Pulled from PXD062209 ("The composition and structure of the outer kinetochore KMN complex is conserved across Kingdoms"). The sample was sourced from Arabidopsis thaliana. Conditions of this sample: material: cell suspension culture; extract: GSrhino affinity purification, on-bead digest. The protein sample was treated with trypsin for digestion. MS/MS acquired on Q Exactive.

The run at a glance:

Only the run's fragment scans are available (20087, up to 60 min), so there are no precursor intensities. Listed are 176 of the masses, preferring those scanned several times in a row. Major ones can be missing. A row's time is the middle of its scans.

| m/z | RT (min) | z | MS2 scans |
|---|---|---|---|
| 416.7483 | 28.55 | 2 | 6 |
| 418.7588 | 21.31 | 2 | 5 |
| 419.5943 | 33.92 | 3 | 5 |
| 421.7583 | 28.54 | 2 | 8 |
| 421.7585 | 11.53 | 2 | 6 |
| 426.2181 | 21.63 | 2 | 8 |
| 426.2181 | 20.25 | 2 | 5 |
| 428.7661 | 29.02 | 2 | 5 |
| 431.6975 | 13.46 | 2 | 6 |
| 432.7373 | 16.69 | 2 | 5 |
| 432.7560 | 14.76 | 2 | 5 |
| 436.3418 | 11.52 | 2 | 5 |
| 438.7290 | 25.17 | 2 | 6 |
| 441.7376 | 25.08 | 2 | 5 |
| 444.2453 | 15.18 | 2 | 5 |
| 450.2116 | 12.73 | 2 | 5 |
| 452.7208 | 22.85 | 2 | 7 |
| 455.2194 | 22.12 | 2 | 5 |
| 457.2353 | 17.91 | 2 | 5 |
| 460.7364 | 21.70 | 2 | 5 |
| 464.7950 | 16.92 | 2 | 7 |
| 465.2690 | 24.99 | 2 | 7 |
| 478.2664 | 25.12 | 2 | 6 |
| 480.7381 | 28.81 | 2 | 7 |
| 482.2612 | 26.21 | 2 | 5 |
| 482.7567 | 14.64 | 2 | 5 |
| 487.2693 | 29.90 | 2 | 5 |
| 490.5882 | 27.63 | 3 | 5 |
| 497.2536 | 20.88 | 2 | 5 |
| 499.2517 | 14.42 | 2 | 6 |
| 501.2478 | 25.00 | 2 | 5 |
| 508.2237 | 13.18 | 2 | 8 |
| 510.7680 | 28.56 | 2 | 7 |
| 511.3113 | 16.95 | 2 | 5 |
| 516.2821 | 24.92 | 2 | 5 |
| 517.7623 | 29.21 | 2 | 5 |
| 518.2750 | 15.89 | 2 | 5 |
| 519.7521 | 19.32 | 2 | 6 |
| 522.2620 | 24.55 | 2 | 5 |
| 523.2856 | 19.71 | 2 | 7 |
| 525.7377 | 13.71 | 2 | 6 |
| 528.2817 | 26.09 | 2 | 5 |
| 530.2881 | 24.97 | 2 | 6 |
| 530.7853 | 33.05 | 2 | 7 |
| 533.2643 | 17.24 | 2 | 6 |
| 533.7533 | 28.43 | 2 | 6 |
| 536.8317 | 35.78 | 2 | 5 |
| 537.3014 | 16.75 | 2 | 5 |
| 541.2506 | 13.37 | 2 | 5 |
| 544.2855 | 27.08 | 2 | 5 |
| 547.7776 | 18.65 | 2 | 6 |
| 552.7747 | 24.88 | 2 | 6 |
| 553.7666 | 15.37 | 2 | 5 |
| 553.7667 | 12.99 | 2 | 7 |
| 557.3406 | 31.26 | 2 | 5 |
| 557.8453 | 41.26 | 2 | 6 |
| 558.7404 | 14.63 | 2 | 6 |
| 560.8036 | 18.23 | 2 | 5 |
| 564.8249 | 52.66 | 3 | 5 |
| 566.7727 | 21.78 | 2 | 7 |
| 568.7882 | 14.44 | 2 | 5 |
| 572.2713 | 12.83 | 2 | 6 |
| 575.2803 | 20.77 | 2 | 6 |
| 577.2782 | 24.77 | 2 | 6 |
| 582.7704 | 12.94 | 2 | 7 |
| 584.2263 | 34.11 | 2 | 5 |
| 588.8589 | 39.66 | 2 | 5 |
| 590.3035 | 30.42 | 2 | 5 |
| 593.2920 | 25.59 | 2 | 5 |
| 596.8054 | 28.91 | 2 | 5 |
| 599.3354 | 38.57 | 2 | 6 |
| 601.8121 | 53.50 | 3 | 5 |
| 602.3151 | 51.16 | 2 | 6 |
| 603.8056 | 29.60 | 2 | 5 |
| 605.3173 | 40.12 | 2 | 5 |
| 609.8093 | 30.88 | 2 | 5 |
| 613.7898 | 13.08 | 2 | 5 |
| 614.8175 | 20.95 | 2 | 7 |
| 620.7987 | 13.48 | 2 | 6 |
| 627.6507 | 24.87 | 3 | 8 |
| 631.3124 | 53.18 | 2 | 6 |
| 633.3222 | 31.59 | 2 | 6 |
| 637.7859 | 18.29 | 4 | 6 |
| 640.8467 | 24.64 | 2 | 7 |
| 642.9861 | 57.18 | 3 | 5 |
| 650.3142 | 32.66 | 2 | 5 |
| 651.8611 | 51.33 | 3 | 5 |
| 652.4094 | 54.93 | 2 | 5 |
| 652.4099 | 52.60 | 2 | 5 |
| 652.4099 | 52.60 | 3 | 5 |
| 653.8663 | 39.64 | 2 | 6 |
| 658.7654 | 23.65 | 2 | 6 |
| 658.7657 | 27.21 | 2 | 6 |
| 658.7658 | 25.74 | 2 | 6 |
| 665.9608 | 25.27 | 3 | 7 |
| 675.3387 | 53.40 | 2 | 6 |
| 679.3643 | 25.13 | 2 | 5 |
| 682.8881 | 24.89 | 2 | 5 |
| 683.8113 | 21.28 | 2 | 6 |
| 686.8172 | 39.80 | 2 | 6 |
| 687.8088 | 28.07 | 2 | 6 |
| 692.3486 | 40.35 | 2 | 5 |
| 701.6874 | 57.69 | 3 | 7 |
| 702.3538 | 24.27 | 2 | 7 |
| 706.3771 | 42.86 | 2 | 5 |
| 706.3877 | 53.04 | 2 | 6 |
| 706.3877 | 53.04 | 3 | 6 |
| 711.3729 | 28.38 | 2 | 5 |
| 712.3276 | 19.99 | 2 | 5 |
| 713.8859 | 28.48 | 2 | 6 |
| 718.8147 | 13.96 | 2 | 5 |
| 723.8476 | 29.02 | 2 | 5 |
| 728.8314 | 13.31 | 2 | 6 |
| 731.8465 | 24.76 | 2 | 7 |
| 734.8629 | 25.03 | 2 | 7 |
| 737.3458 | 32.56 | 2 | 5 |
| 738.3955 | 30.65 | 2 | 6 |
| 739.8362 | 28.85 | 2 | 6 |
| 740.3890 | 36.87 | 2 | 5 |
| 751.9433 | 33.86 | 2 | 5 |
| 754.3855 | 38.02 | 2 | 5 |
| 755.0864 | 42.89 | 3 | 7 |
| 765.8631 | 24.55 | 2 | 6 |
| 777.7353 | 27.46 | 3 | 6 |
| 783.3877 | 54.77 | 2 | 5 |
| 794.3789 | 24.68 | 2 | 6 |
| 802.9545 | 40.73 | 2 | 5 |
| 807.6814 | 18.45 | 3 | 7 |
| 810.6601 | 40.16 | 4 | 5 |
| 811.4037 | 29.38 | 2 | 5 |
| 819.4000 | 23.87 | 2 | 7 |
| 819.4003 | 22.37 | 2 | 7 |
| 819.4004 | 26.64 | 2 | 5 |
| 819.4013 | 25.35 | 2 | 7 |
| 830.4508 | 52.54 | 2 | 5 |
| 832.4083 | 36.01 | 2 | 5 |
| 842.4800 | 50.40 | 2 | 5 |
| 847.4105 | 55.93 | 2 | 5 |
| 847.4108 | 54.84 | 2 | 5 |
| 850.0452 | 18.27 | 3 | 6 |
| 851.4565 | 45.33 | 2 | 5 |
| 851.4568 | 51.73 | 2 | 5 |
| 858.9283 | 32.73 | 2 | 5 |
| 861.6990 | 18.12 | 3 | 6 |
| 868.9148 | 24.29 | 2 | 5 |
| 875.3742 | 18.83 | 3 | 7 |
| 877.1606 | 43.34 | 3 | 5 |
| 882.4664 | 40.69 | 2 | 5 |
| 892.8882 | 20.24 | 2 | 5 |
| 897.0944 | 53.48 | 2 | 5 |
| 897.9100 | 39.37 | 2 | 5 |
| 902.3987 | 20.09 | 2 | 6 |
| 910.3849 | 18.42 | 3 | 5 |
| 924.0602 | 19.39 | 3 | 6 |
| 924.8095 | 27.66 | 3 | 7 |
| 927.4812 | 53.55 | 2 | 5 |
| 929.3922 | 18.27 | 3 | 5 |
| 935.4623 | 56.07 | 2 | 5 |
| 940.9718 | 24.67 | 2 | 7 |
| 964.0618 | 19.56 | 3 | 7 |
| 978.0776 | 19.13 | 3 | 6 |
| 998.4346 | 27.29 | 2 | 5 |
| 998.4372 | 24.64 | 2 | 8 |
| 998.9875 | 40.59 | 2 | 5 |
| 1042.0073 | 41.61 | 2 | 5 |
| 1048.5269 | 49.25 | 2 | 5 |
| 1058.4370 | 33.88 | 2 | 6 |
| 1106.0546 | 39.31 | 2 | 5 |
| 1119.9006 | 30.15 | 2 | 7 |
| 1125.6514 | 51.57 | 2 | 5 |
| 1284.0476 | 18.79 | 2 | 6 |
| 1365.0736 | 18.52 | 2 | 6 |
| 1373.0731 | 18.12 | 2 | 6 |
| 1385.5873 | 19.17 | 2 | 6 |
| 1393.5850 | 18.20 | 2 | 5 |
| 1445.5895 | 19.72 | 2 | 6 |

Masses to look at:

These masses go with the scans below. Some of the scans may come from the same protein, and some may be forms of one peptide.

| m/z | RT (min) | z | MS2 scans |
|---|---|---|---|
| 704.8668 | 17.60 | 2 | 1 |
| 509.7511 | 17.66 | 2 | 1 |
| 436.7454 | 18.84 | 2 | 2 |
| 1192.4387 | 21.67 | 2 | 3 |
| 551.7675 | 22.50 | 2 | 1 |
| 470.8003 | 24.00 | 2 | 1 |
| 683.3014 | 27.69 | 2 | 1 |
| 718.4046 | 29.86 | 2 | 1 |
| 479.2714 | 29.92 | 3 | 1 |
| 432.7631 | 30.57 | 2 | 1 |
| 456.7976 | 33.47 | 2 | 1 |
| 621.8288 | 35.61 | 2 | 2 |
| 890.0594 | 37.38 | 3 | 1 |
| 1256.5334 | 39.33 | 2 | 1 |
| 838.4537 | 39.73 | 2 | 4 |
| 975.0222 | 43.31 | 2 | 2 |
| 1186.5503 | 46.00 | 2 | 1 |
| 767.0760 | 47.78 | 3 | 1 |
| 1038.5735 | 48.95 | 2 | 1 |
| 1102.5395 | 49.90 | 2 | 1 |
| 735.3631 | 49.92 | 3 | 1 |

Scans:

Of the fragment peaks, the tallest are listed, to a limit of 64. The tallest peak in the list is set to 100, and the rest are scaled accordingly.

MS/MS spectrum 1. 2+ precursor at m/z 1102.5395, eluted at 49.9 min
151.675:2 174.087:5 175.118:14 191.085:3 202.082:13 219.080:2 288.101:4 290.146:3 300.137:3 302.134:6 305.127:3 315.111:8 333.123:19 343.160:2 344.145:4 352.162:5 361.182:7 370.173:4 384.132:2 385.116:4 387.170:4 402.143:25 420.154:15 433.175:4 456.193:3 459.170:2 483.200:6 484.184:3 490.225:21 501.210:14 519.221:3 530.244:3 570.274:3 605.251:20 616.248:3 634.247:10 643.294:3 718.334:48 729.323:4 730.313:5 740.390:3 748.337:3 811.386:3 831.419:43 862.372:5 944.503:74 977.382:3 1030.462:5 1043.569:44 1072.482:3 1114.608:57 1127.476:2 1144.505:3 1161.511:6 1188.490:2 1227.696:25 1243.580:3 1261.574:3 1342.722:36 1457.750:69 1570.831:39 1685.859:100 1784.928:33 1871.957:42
Interpretation: NSMSVDLDDLAVLILDEADR
Assignment confidence: 99%
From: DEAD-box ATP-dependent RNA helicase 28 (RH28, Q9ZRZ8)
Fragment annotation: y1 at 175.12; y2 at 290.15; y3 at 361.18; y4 at 490.23; y5 at 605.25; y6 at 718.33; y7 at 831.42; y8 at 944.50; y9 at 1043.57; y10 at 1114.61; y11 at 1227.70; y12 at 1342.72; y13 at 1457.75; y14 at 1570.83; y15 at 1685.86; y16 at 1784.93; y17 at 1871.96; b2 at 202.08; b3 at 333.12; b4 at 420.15; b5 at 519.22; b6 at 634.25; b9 at 977.38; b11 at 1161.51; b3-H2O at 315.11; b4-H2O at 402.14; b5-H2O at 501.21; b7-H2O at 729.32; b7-NH3 at 730.31; a2 at 174.09; a3 at 305.13; int SM-CO at 191.09; int SM at 219.08; int SVD at 302.13; int DLD at 344.15; int MSVD at 433.18; int DLDD at 459.17

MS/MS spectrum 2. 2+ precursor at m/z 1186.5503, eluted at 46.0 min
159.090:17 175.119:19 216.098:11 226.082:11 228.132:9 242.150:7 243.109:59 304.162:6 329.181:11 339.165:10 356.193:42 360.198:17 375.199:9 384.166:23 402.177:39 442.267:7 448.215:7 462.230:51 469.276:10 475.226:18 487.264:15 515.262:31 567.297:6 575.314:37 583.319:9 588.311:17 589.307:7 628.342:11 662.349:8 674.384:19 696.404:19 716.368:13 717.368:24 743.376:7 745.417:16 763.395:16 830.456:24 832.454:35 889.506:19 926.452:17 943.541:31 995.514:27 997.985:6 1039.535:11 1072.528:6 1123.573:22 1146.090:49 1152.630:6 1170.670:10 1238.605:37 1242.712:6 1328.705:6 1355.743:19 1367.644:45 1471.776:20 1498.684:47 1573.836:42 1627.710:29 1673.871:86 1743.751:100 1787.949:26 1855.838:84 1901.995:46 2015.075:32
Interpretation: WSQIIDEMEDQYSAVISAER at M+2
Assignment confidence: 99%
From: DEAD-box ATP-dependent RNA helicase 28 (RH28, Q9ZRZ8)
Fragment annotation: y1 at 175.12; y2 at 304.16; y3 at 375.20; y4 at 462.23; y5 at 575.31; y6 at 674.38; y7 at 745.42; y8 at 832.45; y9 at 995.51; y10 at 1123.57; y11 at 1238.61; y12 at 1367.64; y13 at 1498.68; y14 at 1627.71; y16 at 1855.84; b3 at 402.18; b4 at 515.26; b5 at 628.34; b6 at 743.38; b3-H2O at 384.17; a4 at 487.26; int SQ at 216.10; int QI at 242.15; int SQI at 329.18; int SQII at 442.27; immonium W at 159.09

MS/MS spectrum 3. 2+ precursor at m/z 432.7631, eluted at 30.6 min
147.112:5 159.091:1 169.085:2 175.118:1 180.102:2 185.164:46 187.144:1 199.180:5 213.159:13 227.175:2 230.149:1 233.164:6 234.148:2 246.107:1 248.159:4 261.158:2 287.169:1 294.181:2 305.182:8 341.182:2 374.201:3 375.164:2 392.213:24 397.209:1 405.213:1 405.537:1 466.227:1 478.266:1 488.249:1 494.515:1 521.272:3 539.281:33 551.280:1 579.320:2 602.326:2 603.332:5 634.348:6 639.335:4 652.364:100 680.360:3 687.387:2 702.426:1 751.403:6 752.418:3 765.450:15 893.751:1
Interpretation: VIIFSGTK
Assignment confidence: 99%
From: DEAD-box ATP-dependent RNA helicase 28 (RH28, Q9ZRZ8)
Fragment annotation: y1 at 147.11; y2 at 248.16; y3 at 305.18; y4 at 392.21; y5 at 539.28; y6 at 652.36; y7 at 765.45; b2 at 213.16; y2-H2O at 230.15; y3-H2O at 287.17; y4-H2O at 374.20; y5-H2O at 521.27; y6-H2O at 634.35; a2 at 185.16; int II-CO at 199.18; int II at 227.18; int IF-CO at 233.16; int SGT at 246.11; int IF at 261.16; int IFSG at 405.21

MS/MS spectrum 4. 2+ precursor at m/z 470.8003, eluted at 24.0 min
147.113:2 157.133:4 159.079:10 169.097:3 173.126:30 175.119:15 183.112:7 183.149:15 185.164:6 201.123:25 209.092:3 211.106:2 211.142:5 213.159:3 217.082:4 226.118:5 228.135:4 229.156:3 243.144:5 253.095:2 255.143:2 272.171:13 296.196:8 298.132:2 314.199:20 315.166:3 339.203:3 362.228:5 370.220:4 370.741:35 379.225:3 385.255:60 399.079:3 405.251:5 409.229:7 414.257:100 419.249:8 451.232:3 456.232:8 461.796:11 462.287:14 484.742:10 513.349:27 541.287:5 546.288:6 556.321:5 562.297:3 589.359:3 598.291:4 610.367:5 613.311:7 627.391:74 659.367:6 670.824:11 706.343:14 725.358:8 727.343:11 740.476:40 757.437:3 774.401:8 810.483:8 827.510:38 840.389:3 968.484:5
Interpretation: LSLNKPLR
Assignment confidence: 99%
From: DEAD-box ATP-dependent RNA helicase 28 (RH28, Q9ZRZ8)
Fragment annotation: y1 at 175.12; y3 at 385.26; y4 at 513.35; y5 at 627.39; y5^2 at 314.20; y6 at 740.48; y6^2 at 370.74; y7 at 827.51; y7^2 at 414.26; b2 at 201.12; y5-NH3 at 610.37; y6-NH3^2 at 362.23; y7-NH3 at 810.48; y7-H2O^2 at 405.25; b2-H2O at 183.11; b3-H2O at 296.20; a2 at 173.13; p-H2O^2 at 461.80; p-NH3^2 at 462.29; int PL-CO at 183.15; int PL at 211.14; int LN at 228.14; int NK at 243.14; int SLN at 315.17

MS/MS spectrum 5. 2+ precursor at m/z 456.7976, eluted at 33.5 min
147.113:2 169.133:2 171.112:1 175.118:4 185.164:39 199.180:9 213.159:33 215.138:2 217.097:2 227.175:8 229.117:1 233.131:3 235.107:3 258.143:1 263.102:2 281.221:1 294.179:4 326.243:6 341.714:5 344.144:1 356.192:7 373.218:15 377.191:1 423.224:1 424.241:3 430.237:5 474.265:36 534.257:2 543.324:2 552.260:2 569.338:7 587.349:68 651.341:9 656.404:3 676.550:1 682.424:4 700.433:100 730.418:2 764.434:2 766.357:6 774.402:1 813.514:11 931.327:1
Interpretation: VLILTPTR
Assignment confidence: 99%
From: DEAD-box ATP-dependent RNA helicase 28 (RH28, Q9ZRZ8)
Fragment annotation: y1 at 175.12; y3 at 373.22; y4 at 474.27; y5 at 587.35; y5^2 at 294.18; y6 at 700.43; y7 at 813.51; b2 at 213.16; b3 at 326.24; y3-NH3 at 356.19; y5-H2O at 569.34; y6-H2O at 682.42; y6-H2O^2 at 341.71; a2 at 185.16; int LI-CO at 199.18; int LT at 215.14; int LI at 227.18

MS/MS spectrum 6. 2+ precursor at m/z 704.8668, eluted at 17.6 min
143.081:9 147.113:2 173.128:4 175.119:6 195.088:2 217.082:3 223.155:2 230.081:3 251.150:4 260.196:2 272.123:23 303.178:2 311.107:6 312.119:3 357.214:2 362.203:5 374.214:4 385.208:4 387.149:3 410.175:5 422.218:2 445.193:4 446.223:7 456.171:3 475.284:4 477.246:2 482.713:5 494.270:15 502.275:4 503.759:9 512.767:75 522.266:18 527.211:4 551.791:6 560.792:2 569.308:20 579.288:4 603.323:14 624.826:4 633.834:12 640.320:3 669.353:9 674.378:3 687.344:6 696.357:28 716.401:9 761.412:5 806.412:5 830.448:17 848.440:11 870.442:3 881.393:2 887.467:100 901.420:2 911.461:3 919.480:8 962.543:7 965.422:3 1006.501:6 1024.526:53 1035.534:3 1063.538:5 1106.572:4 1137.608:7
Interpretation: AAELHGNLTQAQR
Assignment confidence: 99%
From: DEAD-box ATP-dependent RNA helicase 28 (RH28, Q9ZRZ8)
Fragment annotation: y1 at 175.12; y2 at 303.18; y3 at 374.21; y4 at 502.28; y5 at 603.32; y6 at 716.40; y7 at 830.45; y8 at 887.47; y9 at 1024.53; y9^2 at 512.77; y10 at 1137.61; y10^2 at 569.31; y11^2 at 633.83; y12^2 at 669.35; b2 at 143.08; b3 at 272.12; b4 at 385.21; b5 at 522.27; b6 at 579.29; b8 at 806.41; b10 at 1035.53; b11 at 1106.57; y8-NH3 at 870.44; y9-H2O^2 at 503.76; y10-NH3^2 at 560.79; y11-H2O^2 at 624.83; a4 at 357.21; a5 at 494.27; p-NH3^2 at 696.36; int HG at 195.09; int LH-CO at 223.16; int LH at 251.15

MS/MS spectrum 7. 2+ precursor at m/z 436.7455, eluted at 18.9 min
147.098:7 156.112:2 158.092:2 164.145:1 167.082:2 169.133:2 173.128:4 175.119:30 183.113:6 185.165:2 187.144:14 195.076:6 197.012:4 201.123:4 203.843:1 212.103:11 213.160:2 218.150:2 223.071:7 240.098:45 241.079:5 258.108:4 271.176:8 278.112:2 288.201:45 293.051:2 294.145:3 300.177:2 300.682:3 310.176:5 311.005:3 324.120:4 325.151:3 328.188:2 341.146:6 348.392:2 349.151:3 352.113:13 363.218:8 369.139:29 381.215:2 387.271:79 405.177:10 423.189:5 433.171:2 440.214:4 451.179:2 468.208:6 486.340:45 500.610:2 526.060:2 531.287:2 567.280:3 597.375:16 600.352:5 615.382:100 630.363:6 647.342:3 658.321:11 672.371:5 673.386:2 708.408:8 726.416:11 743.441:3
Interpretation: EQEVVLR
Assignment confidence: 99%
From: DEAD-box ATP-dependent RNA helicase 28 (RH28, Q9ZRZ8)
Fragment annotation: y1 at 175.12; y2 at 288.20; y3 at 387.27; y4 at 486.34; y5 at 615.38; y6 at 743.44; b2 at 258.11; y1-NH3 at 158.09; y2-NH3 at 271.18; y5-H2O at 597.38; y6-NH3 at 726.42; y6-H2O^2 at 363.22; b2-H2O at 240.10; b2-NH3 at 241.08; b3-H2O at 369.14; b4-H2O at 468.21; b5-H2O at 567.28; int VL-CO at 185.17; int VL at 213.16; int EVV-H2O at 310.18; int EVV at 328.19

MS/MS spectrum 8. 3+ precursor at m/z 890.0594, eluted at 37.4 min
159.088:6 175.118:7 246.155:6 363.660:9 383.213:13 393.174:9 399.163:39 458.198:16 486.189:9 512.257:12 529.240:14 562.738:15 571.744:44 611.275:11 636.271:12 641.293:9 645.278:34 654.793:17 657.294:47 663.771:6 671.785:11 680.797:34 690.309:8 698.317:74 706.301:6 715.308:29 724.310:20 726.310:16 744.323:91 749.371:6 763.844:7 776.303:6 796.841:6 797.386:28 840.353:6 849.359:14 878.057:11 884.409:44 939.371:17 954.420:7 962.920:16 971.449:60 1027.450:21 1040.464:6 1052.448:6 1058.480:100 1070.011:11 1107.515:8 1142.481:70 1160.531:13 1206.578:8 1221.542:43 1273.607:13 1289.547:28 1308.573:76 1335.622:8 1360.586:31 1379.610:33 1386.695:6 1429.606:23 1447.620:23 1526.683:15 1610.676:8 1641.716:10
Interpretation: RDADAQSPWDFASYSSSVGEEHAR
Assignment confidence: 99%
From: DEAD-box ATP-dependent RNA helicase 28 (RH28, Q9ZRZ8)
Fragment annotation: y1 at 175.12; y2 at 246.16; y3 at 383.21; y4 at 512.26; y5 at 641.29; y6 at 698.32; y7 at 797.39; y8 at 884.41; y9 at 971.45; y10 at 1058.48; y11 at 1221.54; y11^2 at 611.28; y12 at 1308.57; y12^2 at 654.79; y13 at 1379.61; y13^2 at 690.31; y14 at 1526.68; y14^2 at 763.84; y15 at 1641.72; y17^2 at 962.92; b4 at 458.20; b6 at 657.29; b7 at 744.32; b9 at 1027.45; b10 at 1142.48; b10^2 at 571.74; b11 at 1289.55; b11^2 at 645.28; b12 at 1360.59; b12^2 at 680.80; b13 at 1447.62; b13^2 at 724.31; b14 at 1610.68; b15^2 at 849.36; y9-NH3 at 954.42; y10-H2O at 1040.46; b7-H2O at 726.31; b7-H2O^2 at 363.66; b10-H2O^2 at 562.74; b11-H2O^2 at 636.27; b12-H2O^2 at 671.79; b13-H2O at 1429.61; b13-H2O^2 at 715.31; b14-H2O^2 at 796.84; b15-H2O^2 at 840.35; int PWD at 399.16

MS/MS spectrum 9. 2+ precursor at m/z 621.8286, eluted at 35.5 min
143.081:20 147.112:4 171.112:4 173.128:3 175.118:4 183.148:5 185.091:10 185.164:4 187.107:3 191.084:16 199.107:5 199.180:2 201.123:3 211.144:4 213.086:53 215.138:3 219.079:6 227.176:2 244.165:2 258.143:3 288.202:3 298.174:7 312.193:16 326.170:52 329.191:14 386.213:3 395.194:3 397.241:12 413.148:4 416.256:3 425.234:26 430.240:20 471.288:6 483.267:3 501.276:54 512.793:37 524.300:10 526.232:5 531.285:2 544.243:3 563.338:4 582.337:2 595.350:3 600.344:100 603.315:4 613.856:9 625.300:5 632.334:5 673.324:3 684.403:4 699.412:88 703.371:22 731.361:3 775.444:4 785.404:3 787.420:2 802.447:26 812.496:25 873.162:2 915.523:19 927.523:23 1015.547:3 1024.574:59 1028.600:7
Interpretation: SMPDIVVATPGR
Assignment confidence: 99%
From: DEAD-box ATP-dependent RNA helicase 28 (RH28, Q9ZRZ8)
Fragment annotation: y1 at 175.12; y3 at 329.19; y4 at 430.24; y5 at 501.28; y6 at 600.34; y7 at 699.41; y8 at 812.50; y9 at 927.52; y10 at 1024.57; y10^2 at 512.79; b2 at 219.08; b5 at 544.24; y5-H2O at 483.27; y6-H2O at 582.34; b4-H2O at 413.15; b5-H2O at 526.23; b6-H2O at 625.30; a2 at 191.08; int VA at 171.11; int PD-CO at 185.09; int TP at 199.11; int PD at 213.09; int PDI at 326.17

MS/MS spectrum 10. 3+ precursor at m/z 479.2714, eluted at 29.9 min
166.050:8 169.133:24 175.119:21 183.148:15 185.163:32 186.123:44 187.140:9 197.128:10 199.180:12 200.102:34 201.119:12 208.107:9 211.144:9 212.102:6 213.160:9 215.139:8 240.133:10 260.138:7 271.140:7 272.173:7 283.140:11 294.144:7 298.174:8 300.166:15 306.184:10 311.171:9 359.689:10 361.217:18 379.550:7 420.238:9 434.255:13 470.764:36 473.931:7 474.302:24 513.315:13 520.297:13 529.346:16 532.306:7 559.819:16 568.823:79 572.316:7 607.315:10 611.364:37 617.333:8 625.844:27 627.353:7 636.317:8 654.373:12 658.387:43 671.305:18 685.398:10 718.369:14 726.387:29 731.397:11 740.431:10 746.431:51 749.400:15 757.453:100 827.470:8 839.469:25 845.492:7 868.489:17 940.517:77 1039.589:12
Interpretation: GKNPVTLDHLSVR
Assignment confidence: 99%
From: Small nuclear ribonucleoprotein SmD1b (SMD1B, Q9SY09)
Fragment annotation: y1 at 175.12; y3 at 361.22; y4 at 474.30; y5 at 611.36; y5^2 at 306.18; y6 at 726.39; y7 at 839.47; y7^2 at 420.24; y8 at 940.52; y8^2 at 470.76; y9 at 1039.59; y9^2 at 520.30; y10^2 at 568.82; y10^3 at 379.55; y11^2 at 625.84; b2 at 186.12; b3 at 300.17; y10-H2O^2 at 559.82; y11-NH3^2 at 617.33; b3-NH3 at 283.14; b5-NH3^2 at 240.13; a3 at 272.17; int PV-CO at 169.13; int PV at 197.13; int NP at 212.10; int TL at 215.14; int PVT at 298.17; int NPV at 311.17

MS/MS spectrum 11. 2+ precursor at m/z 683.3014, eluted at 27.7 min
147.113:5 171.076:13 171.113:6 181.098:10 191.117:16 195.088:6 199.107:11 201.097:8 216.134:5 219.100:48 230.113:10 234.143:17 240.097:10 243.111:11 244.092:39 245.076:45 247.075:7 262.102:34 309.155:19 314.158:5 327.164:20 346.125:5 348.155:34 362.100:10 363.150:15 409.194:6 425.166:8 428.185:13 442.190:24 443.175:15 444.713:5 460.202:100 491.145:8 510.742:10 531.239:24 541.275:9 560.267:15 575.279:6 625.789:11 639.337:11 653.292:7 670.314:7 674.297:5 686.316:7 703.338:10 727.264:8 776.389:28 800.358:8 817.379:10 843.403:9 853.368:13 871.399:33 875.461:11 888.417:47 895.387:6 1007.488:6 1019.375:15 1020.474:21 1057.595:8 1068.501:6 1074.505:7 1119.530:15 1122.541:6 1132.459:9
Interpretation: DMDEVHYEISK
Assignment confidence: 99%
From: Small ribosomal subunit protein mS75 (GCD1, Q9LVA9)
Fragment annotation: y1 at 147.11; y2 at 234.14; y5 at 639.34; y6 at 776.39; y7 at 875.46; y9 at 1119.53; y9^2 at 560.27; y10^2 at 625.79; b2 at 247.08; b3 at 362.10; b4 at 491.15; b6 at 727.26; b8 at 1019.38; b9 at 1132.46; y2-H2O at 216.13; p-H2O^2 at 674.30

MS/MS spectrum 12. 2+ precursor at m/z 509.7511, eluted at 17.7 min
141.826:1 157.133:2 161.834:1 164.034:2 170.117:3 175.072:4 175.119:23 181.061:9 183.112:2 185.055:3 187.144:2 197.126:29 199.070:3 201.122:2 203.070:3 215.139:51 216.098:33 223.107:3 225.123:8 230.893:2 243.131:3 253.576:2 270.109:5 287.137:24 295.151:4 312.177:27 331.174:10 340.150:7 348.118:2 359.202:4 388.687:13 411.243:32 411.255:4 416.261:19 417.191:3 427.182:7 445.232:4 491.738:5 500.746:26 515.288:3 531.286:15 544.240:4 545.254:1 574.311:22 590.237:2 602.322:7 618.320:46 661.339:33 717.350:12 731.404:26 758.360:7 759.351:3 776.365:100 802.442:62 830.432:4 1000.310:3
Interpretation: EIDSYVHR
Assignment confidence: 99%
From: DEAD-box ATP-dependent RNA helicase 28 (RH28, Q9ZRZ8)
Fragment annotation: y1 at 175.12; y2 at 312.18; y3 at 411.24; y4 at 574.31; y5 at 661.34; y5^2 at 331.17; y6 at 776.37; y6^2 at 388.69; y7^2 at 445.23; b2 at 243.13; y2-NH3 at 295.15; y6-H2O at 758.36; b2-H2O at 225.12; b3-H2O at 340.15; b4-H2O at 427.18; a2 at 215.14; p-H2O^2 at 500.75

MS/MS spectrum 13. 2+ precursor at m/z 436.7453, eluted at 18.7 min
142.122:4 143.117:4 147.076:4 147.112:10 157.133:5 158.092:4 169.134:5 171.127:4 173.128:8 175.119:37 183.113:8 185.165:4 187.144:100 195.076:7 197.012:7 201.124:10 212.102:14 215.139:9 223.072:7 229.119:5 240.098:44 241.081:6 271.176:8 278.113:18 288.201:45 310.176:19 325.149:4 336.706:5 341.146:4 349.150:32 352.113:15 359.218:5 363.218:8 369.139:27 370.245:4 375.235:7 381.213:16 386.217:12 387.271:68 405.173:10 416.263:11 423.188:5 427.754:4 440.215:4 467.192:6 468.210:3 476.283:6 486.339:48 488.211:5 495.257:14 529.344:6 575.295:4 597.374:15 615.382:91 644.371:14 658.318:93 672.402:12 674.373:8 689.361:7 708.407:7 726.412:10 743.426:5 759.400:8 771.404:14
The same precursor as scan 7 and at about the same time. The peaks in common include scan 7's y1, y2, y3, y4 and y5.
Interpretation: EQEVVLR
Assignment confidence: 99%
From: DEAD-box ATP-dependent RNA helicase 28 (RH28, Q9ZRZ8)
Fragment annotation: y1 at 175.12; y2 at 288.20; y3 at 387.27; y4 at 486.34; y5 at 615.38; y1-NH3 at 158.09; y2-NH3 at 271.18; y3-NH3 at 370.25; y5-H2O at 597.37; y6-NH3 at 726.41; y6-H2O^2 at 363.22; b2-H2O at 240.10; b2-NH3 at 241.08; b3-H2O at 369.14; b4-H2O at 468.21; int EV-CO at 201.12; int EV at 229.12
Looks chimeric with: TLYNAYK (2+, m/z 436.73): y1 at 147.11; b2 at 215.14; y2 at 310.18; y3 at 381.21; y4 at 495.26; y5 at 658.32; y6 at 771.40

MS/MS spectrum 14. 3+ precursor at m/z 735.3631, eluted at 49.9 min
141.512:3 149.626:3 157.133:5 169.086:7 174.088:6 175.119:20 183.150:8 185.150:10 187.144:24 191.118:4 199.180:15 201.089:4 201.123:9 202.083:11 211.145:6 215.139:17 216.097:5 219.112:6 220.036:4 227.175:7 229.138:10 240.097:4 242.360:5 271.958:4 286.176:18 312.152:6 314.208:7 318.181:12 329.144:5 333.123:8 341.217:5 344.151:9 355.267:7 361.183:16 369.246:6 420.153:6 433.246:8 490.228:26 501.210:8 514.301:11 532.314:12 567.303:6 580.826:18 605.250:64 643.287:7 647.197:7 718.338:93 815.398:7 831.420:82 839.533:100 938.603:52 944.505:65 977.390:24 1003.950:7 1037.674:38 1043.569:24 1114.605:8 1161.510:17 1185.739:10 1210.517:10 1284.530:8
Same neutral mass as scan 1, in a different charge state and at about the same time. Shared peaks include that scan's y3, y4, y5, y6, y7, y8, y9 and y10.
Interpretation: NSMSVDLDDLAVLILDEADR
Assignment confidence: 99%
From: DEAD-box ATP-dependent RNA helicase 28 (RH28, Q9ZRZ8)
Fragment annotation: y1 at 175.12; y3 at 361.18; y4 at 490.23; y5 at 605.25; y6 at 718.34; y7 at 831.42; y8 at 944.51; y9 at 1043.57; y10 at 1114.61; b2 at 202.08; b3 at 333.12; b4 at 420.15; b9 at 977.39; b11 at 1161.51; b5-H2O at 501.21; a2 at 174.09; int LI-CO at 199.18; int EA at 201.09; int LI at 227.18
Looks chimeric with: TLAFVVPLVEILR (2+, m/z 735.46): b2 at 215.14; b3 at 286.18; b4 at 433.25; b5 at 532.31; y7 at 839.53; y8 at 938.60; y9 at 1037.67

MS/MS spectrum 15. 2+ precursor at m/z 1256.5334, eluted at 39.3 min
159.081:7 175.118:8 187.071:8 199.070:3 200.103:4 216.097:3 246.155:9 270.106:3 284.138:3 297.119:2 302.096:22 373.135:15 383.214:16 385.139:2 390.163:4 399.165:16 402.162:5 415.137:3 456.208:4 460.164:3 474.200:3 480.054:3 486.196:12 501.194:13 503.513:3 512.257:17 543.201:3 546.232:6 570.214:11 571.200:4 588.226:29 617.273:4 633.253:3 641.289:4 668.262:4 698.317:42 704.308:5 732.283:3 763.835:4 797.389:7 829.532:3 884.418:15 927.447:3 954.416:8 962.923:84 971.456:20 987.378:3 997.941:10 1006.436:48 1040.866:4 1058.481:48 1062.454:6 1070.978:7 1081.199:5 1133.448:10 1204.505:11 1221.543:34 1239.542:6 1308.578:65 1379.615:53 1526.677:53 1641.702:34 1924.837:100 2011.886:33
Relative to scan 8, the neutral mass is about 156.10 Da lighter. The peaks in common include scan 8's y10, y11, y12, y13, y14, y14^2, y15 and y17^2. Moved by the same mass: that scan's b4 to 302.10 (b3 here), b6 to 501.19 (b5 here), b7 to 588.23 (b6 here), b11 to 1133.45 (b10 here), b12 to 1204.51 (b11 here).
Interpretation: DADAQSPWDFASYSSSVGEEHAR
Assignment confidence: 99%
From: DEAD-box ATP-dependent RNA helicase 28 (RH28, Q9ZRZ8)
Fragment annotation: y1 at 175.12; y2 at 246.16; y3 at 383.21; y4 at 512.26; y5 at 641.29; y6 at 698.32; y7 at 797.39; y8 at 884.42; y9 at 971.46; y10 at 1058.48; y11 at 1221.54; y12 at 1308.58; y13 at 1379.62; y14 at 1526.68; y14^2 at 763.84; y15 at 1641.70; y17 at 1924.84; y17^2 at 962.92; y18 at 2011.89; y18^2 at 1006.44; b2 at 187.07; b3 at 302.10; b4 at 373.14; b5 at 501.19; b6 at 588.23; b10 at 1133.45; b11 at 1204.51; y9-NH3 at 954.42; y18-NH3^2 at 997.94; b6-H2O at 570.21; b6-NH3 at 571.20; b7-NH3 at 668.26; int AQ at 200.10; int QS at 216.10; int PW at 284.14; int PWD at 399.17; int DAQS at 402.16; int SPWD at 486.20; int PWDF at 546.23; int PWDFA at 617.27

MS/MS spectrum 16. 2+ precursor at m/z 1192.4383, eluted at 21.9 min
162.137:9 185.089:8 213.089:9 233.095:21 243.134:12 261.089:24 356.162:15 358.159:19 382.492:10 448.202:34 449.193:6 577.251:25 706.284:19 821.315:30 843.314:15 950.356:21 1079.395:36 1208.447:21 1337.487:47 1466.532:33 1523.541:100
Interpretation: EMLEDNEGEEEEEDEEGDEK
Assignment confidence: 99%
From: DEAD-box ATP-dependent RNA helicase 28 (RH28, Q9ZRZ8)
Fragment annotation: y4 at 448.20; y5 at 577.25; y6 at 706.28; y7 at 821.32; y8 at 950.36; y9 at 1079.40; y10 at 1208.45; y11 at 1337.49; y12 at 1466.53; y13 at 1523.54; b2 at 261.09; b3-H2O at 356.16; b7-H2O at 843.31; a2 at 233.10; int LE at 243.13; int LED at 358.16

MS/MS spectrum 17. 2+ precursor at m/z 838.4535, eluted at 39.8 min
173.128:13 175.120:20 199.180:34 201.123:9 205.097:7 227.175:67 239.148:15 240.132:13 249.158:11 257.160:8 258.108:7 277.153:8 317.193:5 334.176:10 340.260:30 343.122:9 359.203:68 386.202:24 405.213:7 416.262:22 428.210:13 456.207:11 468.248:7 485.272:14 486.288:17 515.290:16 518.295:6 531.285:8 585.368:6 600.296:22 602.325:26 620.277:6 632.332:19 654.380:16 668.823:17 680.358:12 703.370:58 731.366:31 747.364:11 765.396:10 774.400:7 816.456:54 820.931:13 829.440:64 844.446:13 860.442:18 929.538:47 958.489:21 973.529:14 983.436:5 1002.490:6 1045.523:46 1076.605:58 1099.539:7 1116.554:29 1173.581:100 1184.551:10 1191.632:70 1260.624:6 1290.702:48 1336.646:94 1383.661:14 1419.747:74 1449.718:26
Interpretation: KQEVDFLIATDVAAR
Assignment confidence: 99%
From: DEAD-box ATP-dependent RNA helicase 28 (RH28, Q9ZRZ8)
Fragment annotation: y1 at 175.12; y3 at 317.19; y4 at 416.26; y5 at 531.29; y6 at 632.33; y7 at 703.37; y8 at 816.46; y9 at 929.54; y10 at 1076.61; y11 at 1191.63; y12 at 1290.70; y13 at 1419.75; y14^2 at 774.40; b2 at 257.16; b3 at 386.20; b4 at 485.27; b5 at 600.30; b6 at 747.36; b7 at 860.44; b8 at 973.53; b11 at 1260.62; b12^2 at 680.36; y14-H2O^2 at 765.40; b2-H2O at 239.15; b2-NH3 at 240.13; b4-NH3 at 468.25; p-H2O^2 at 829.44; int LI-CO at 199.18; int LI at 227.18; int QE at 258.11

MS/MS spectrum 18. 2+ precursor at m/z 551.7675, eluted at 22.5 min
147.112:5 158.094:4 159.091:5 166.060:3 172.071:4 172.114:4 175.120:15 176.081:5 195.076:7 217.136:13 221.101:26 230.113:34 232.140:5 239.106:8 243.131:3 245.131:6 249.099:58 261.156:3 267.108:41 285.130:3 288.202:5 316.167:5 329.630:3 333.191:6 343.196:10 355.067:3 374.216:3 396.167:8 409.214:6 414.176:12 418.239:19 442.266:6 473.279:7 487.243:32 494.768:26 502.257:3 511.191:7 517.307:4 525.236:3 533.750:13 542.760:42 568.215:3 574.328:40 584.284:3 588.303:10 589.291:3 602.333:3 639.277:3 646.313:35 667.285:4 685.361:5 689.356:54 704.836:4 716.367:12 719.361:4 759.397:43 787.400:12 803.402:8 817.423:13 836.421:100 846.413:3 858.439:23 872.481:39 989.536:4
Interpretation: EHFDGVSVGR
Assignment confidence: 99%
From: Small ribosomal subunit protein mS75 (GCD1, Q9LVA9)
Fragment annotation: y1 at 175.12; y2 at 232.14; y4 at 418.24; y5 at 517.31; y6 at 574.33; y7 at 689.36; y8 at 836.42; y9^2 at 487.24; b2 at 267.11; b3 at 414.18; y1-NH3 at 158.09; b2-H2O at 249.10; b3-H2O at 396.17; b4-H2O at 511.19; b5-H2O at 568.22; b6-H2O at 667.29; p-H2O^2 at 542.76; int GVSV at 343.20

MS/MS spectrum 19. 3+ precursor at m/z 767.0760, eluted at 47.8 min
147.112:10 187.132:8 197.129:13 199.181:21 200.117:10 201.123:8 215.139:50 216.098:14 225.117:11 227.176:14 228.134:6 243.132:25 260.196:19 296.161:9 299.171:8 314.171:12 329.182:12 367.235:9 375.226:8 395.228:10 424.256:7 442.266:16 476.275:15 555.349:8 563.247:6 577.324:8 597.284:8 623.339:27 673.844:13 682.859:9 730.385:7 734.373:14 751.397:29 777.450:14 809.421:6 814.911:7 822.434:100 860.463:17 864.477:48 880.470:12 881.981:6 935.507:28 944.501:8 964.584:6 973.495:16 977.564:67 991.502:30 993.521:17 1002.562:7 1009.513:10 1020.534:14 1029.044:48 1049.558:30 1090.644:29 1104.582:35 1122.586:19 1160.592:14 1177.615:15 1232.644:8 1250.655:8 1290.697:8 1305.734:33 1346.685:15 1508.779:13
Interpretation: ELAVQIHSMIQNLAQFTDIK
Assignment confidence: 99%
From: DEAD-box ATP-dependent RNA helicase 28 (RH28, Q9ZRZ8)
Fragment annotation: y1 at 147.11; y2 at 260.20; y3 at 375.23; y4 at 476.28; y5 at 623.34; y6 at 751.40; y7 at 822.43; y8 at 935.51; y9 at 1049.56; y10 at 1177.62; y11 at 1290.70; y13 at 1508.78; y17^2 at 993.52; y18^2 at 1029.04; b2 at 243.13; b3 at 314.17; b9 at 1009.51; b10 at 1122.59; b11 at 1250.66; b12^2 at 682.86; b18^2 at 1020.53; y6-NH3 at 734.37; y10-NH3 at 1160.59; y14-NH3^2 at 814.91; b3-H2O at 296.16; b4-H2O at 395.23; b8-H2O at 860.46; b9-H2O at 991.50; b10-H2O at 1104.58; b11-H2O at 1232.64; b12-H2O at 1346.69; b12-H2O^2 at 673.84; b13-H2O^2 at 730.39; a2 at 215.14; int VQ at 228.13; int AVQ at 299.17
Looks chimeric with: LISQIISSLTTSLR (2+, m/z 766.46): b2 at 227.18; b4 at 442.27; b5 at 555.35; y7 at 777.45; y8 at 864.48; y9 at 977.56; y10 at 1090.64; y12 at 1305.73

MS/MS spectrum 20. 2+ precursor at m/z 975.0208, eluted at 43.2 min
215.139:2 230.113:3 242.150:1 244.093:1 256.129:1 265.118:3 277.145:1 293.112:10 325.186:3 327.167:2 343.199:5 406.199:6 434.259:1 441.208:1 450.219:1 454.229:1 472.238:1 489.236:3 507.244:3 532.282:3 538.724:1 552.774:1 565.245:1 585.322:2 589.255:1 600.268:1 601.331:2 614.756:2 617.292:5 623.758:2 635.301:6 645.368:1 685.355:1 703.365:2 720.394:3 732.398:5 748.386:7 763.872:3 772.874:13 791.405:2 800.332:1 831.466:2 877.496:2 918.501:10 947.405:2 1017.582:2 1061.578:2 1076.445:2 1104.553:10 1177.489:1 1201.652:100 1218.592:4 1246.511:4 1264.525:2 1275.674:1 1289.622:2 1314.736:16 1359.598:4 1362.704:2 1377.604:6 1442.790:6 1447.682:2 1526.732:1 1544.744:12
Interpretation: TVYPIEKVSVN(deam)GTLYHK
Assignment confidence: 30%
From: LIM domain-containing protein WLIM1 (WLIM1, Q94JX5), if the peptide is right
Fragment annotation: b6 at 703.37; b7 at 831.47; b9 at 1017.58; b6-H2O at 685.36

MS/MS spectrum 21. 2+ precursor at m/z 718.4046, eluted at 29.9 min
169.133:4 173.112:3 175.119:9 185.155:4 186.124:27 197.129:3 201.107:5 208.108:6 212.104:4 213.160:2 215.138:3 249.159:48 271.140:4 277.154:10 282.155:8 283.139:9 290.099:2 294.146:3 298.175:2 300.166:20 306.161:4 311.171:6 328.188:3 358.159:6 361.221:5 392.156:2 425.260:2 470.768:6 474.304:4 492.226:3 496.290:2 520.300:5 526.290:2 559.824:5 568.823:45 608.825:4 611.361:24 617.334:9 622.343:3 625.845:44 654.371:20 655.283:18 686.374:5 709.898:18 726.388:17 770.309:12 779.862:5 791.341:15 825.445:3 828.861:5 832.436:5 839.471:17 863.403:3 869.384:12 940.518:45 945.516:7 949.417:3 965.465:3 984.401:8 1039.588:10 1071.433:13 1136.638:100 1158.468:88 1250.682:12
Same neutral mass as scan 10, in a different charge state and at about the same time. Recurring here: scan 10's y6, y7, y8, y8^2, y9, y9^2, y10^2 and y11^2.
Interpretation: GKNPVTLDHLSVR
Assignment confidence: 99%
From: Small nuclear ribonucleoprotein SmD1b (SMD1B, Q9SY09)
Fragment annotation: y1 at 175.12; y3 at 361.22; y4 at 474.30; y5 at 611.36; y6 at 726.39; y7 at 839.47; y8 at 940.52; y8^2 at 470.77; y9 at 1039.59; y9^2 at 520.30; y10 at 1136.64; y10^2 at 568.82; y11 at 1250.68; y11^2 at 625.85; b2 at 186.12; b3 at 300.17; b5 at 496.29; b8 at 825.45; y10-H2O^2 at 559.82; y11-NH3^2 at 617.33; b3-H2O at 282.16; b3-NH3 at 283.14; b12-H2O^2 at 622.34; int PV-CO at 169.13; int PV at 197.13; int NP at 212.10; int TL at 215.14; int PVT at 298.18; int NPV at 311.17; int PVTLD at 526.29

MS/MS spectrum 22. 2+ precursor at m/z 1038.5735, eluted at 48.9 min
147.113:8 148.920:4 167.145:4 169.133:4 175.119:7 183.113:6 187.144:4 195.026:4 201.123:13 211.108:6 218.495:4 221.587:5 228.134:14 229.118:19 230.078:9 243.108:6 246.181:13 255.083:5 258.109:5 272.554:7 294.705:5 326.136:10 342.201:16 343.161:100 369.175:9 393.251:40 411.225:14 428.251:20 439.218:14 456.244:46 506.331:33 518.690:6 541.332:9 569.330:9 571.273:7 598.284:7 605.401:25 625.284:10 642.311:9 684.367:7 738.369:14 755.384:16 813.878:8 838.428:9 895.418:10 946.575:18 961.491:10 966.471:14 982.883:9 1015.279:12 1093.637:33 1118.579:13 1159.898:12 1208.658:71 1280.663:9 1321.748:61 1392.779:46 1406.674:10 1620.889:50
Interpretation: LNDLLDALDFNQVVIFVK
Assignment confidence: 99%
From: DEAD-box ATP-dependent RNA helicase 56 (RH56, Q9LFN6) (or a close relative)
Fragment annotation: y1 at 147.11; y2 at 246.18; y3 at 393.25; y4 at 506.33; y5 at 605.40; y8 at 946.58; y9 at 1093.64; y10 at 1208.66; y11 at 1321.75; y12 at 1392.78; y14 at 1620.89; b2 at 228.13; b3 at 343.16; b4 at 456.24; b5 at 569.33; b6 at 684.37; b7 at 755.38; b2-NH3 at 211.11; b3-NH3 at 326.14; b4-NH3 at 439.22; b7-NH3 at 738.37; b9-NH3 at 966.47; a4 at 428.25; a5 at 541.33; int DL-CO at 201.12; int DL at 229.12; int ND at 230.08; int NQ at 243.11; int DLL at 342.20

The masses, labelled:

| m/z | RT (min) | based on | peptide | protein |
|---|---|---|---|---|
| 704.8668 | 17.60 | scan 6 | AAELHGNLTQAQR | RH28 |
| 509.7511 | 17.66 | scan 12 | EIDSYVHR | RH28 |
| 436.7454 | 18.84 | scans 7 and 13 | EQEVVLR | RH28 |
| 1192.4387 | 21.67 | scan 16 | EMLEDNEGEEEEEDEEGDEK | RH28 |
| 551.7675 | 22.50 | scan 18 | EHFDGVSVGR | GCD1 |
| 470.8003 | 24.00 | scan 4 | LSLNKPLR | RH28 |
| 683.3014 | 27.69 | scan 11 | DMDEVHYEISK | GCD1 |
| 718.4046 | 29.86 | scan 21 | GKNPVTLDHLSVR | SMD1B |
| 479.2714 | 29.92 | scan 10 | GKNPVTLDHLSVR | SMD1B |
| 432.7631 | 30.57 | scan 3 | VIIFSGTK | RH28 |
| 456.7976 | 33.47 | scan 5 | VLILTPTR | RH28 |
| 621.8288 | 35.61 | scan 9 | SMPDIVVATPGR | RH28 |
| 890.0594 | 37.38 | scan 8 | RDADAQSPWDFASYSSSVGEEHAR | RH28 |
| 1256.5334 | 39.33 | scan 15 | DADAQSPWDFASYSSSVGEEHAR | RH28 |
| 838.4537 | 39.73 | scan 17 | KQEVDFLIATDVAAR | RH28 |
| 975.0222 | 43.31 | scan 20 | TVYPIEKVSVN(deam)GTLYHK (only a guess) | WLIM1, if the peptide is right |
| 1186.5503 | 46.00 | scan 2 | WSQIIDEMEDQYSAVISAER at M+2 | RH28 |
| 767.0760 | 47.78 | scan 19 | ELAVQIHSMIQNLAQFTDIK | RH28 |
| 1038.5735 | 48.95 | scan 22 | LNDLLDALDFNQVVIFVK | RH56 (or a close relative) |
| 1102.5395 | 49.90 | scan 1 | NSMSVDLDDLAVLILDEADR | RH28 |
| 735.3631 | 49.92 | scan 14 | NSMSVDLDDLAVLILDEADR | RH28 |

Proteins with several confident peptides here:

- Scans 1, 2, 3, 4, 5, 6, 7, 8, 9, 12, 13, 14, 15, 16, 17 and 19: 14 peptides of DEAD-box ATP-dependent RNA helicase 28 (RH28, Q9ZRZ8). These scans cover residues 65-88, 241-268, 280-298, 305-324, 364-371, 415-422, 439-451, 460-474, 492-499, 548-567 and 662-681 of its 789 residues.
- Scans 11 and 18: 2 peptides of Small ribosomal subunit protein mS75 (GCD1, Q9LVA9). These scans cover residues 90-99 and 283-293 of its 420 residues.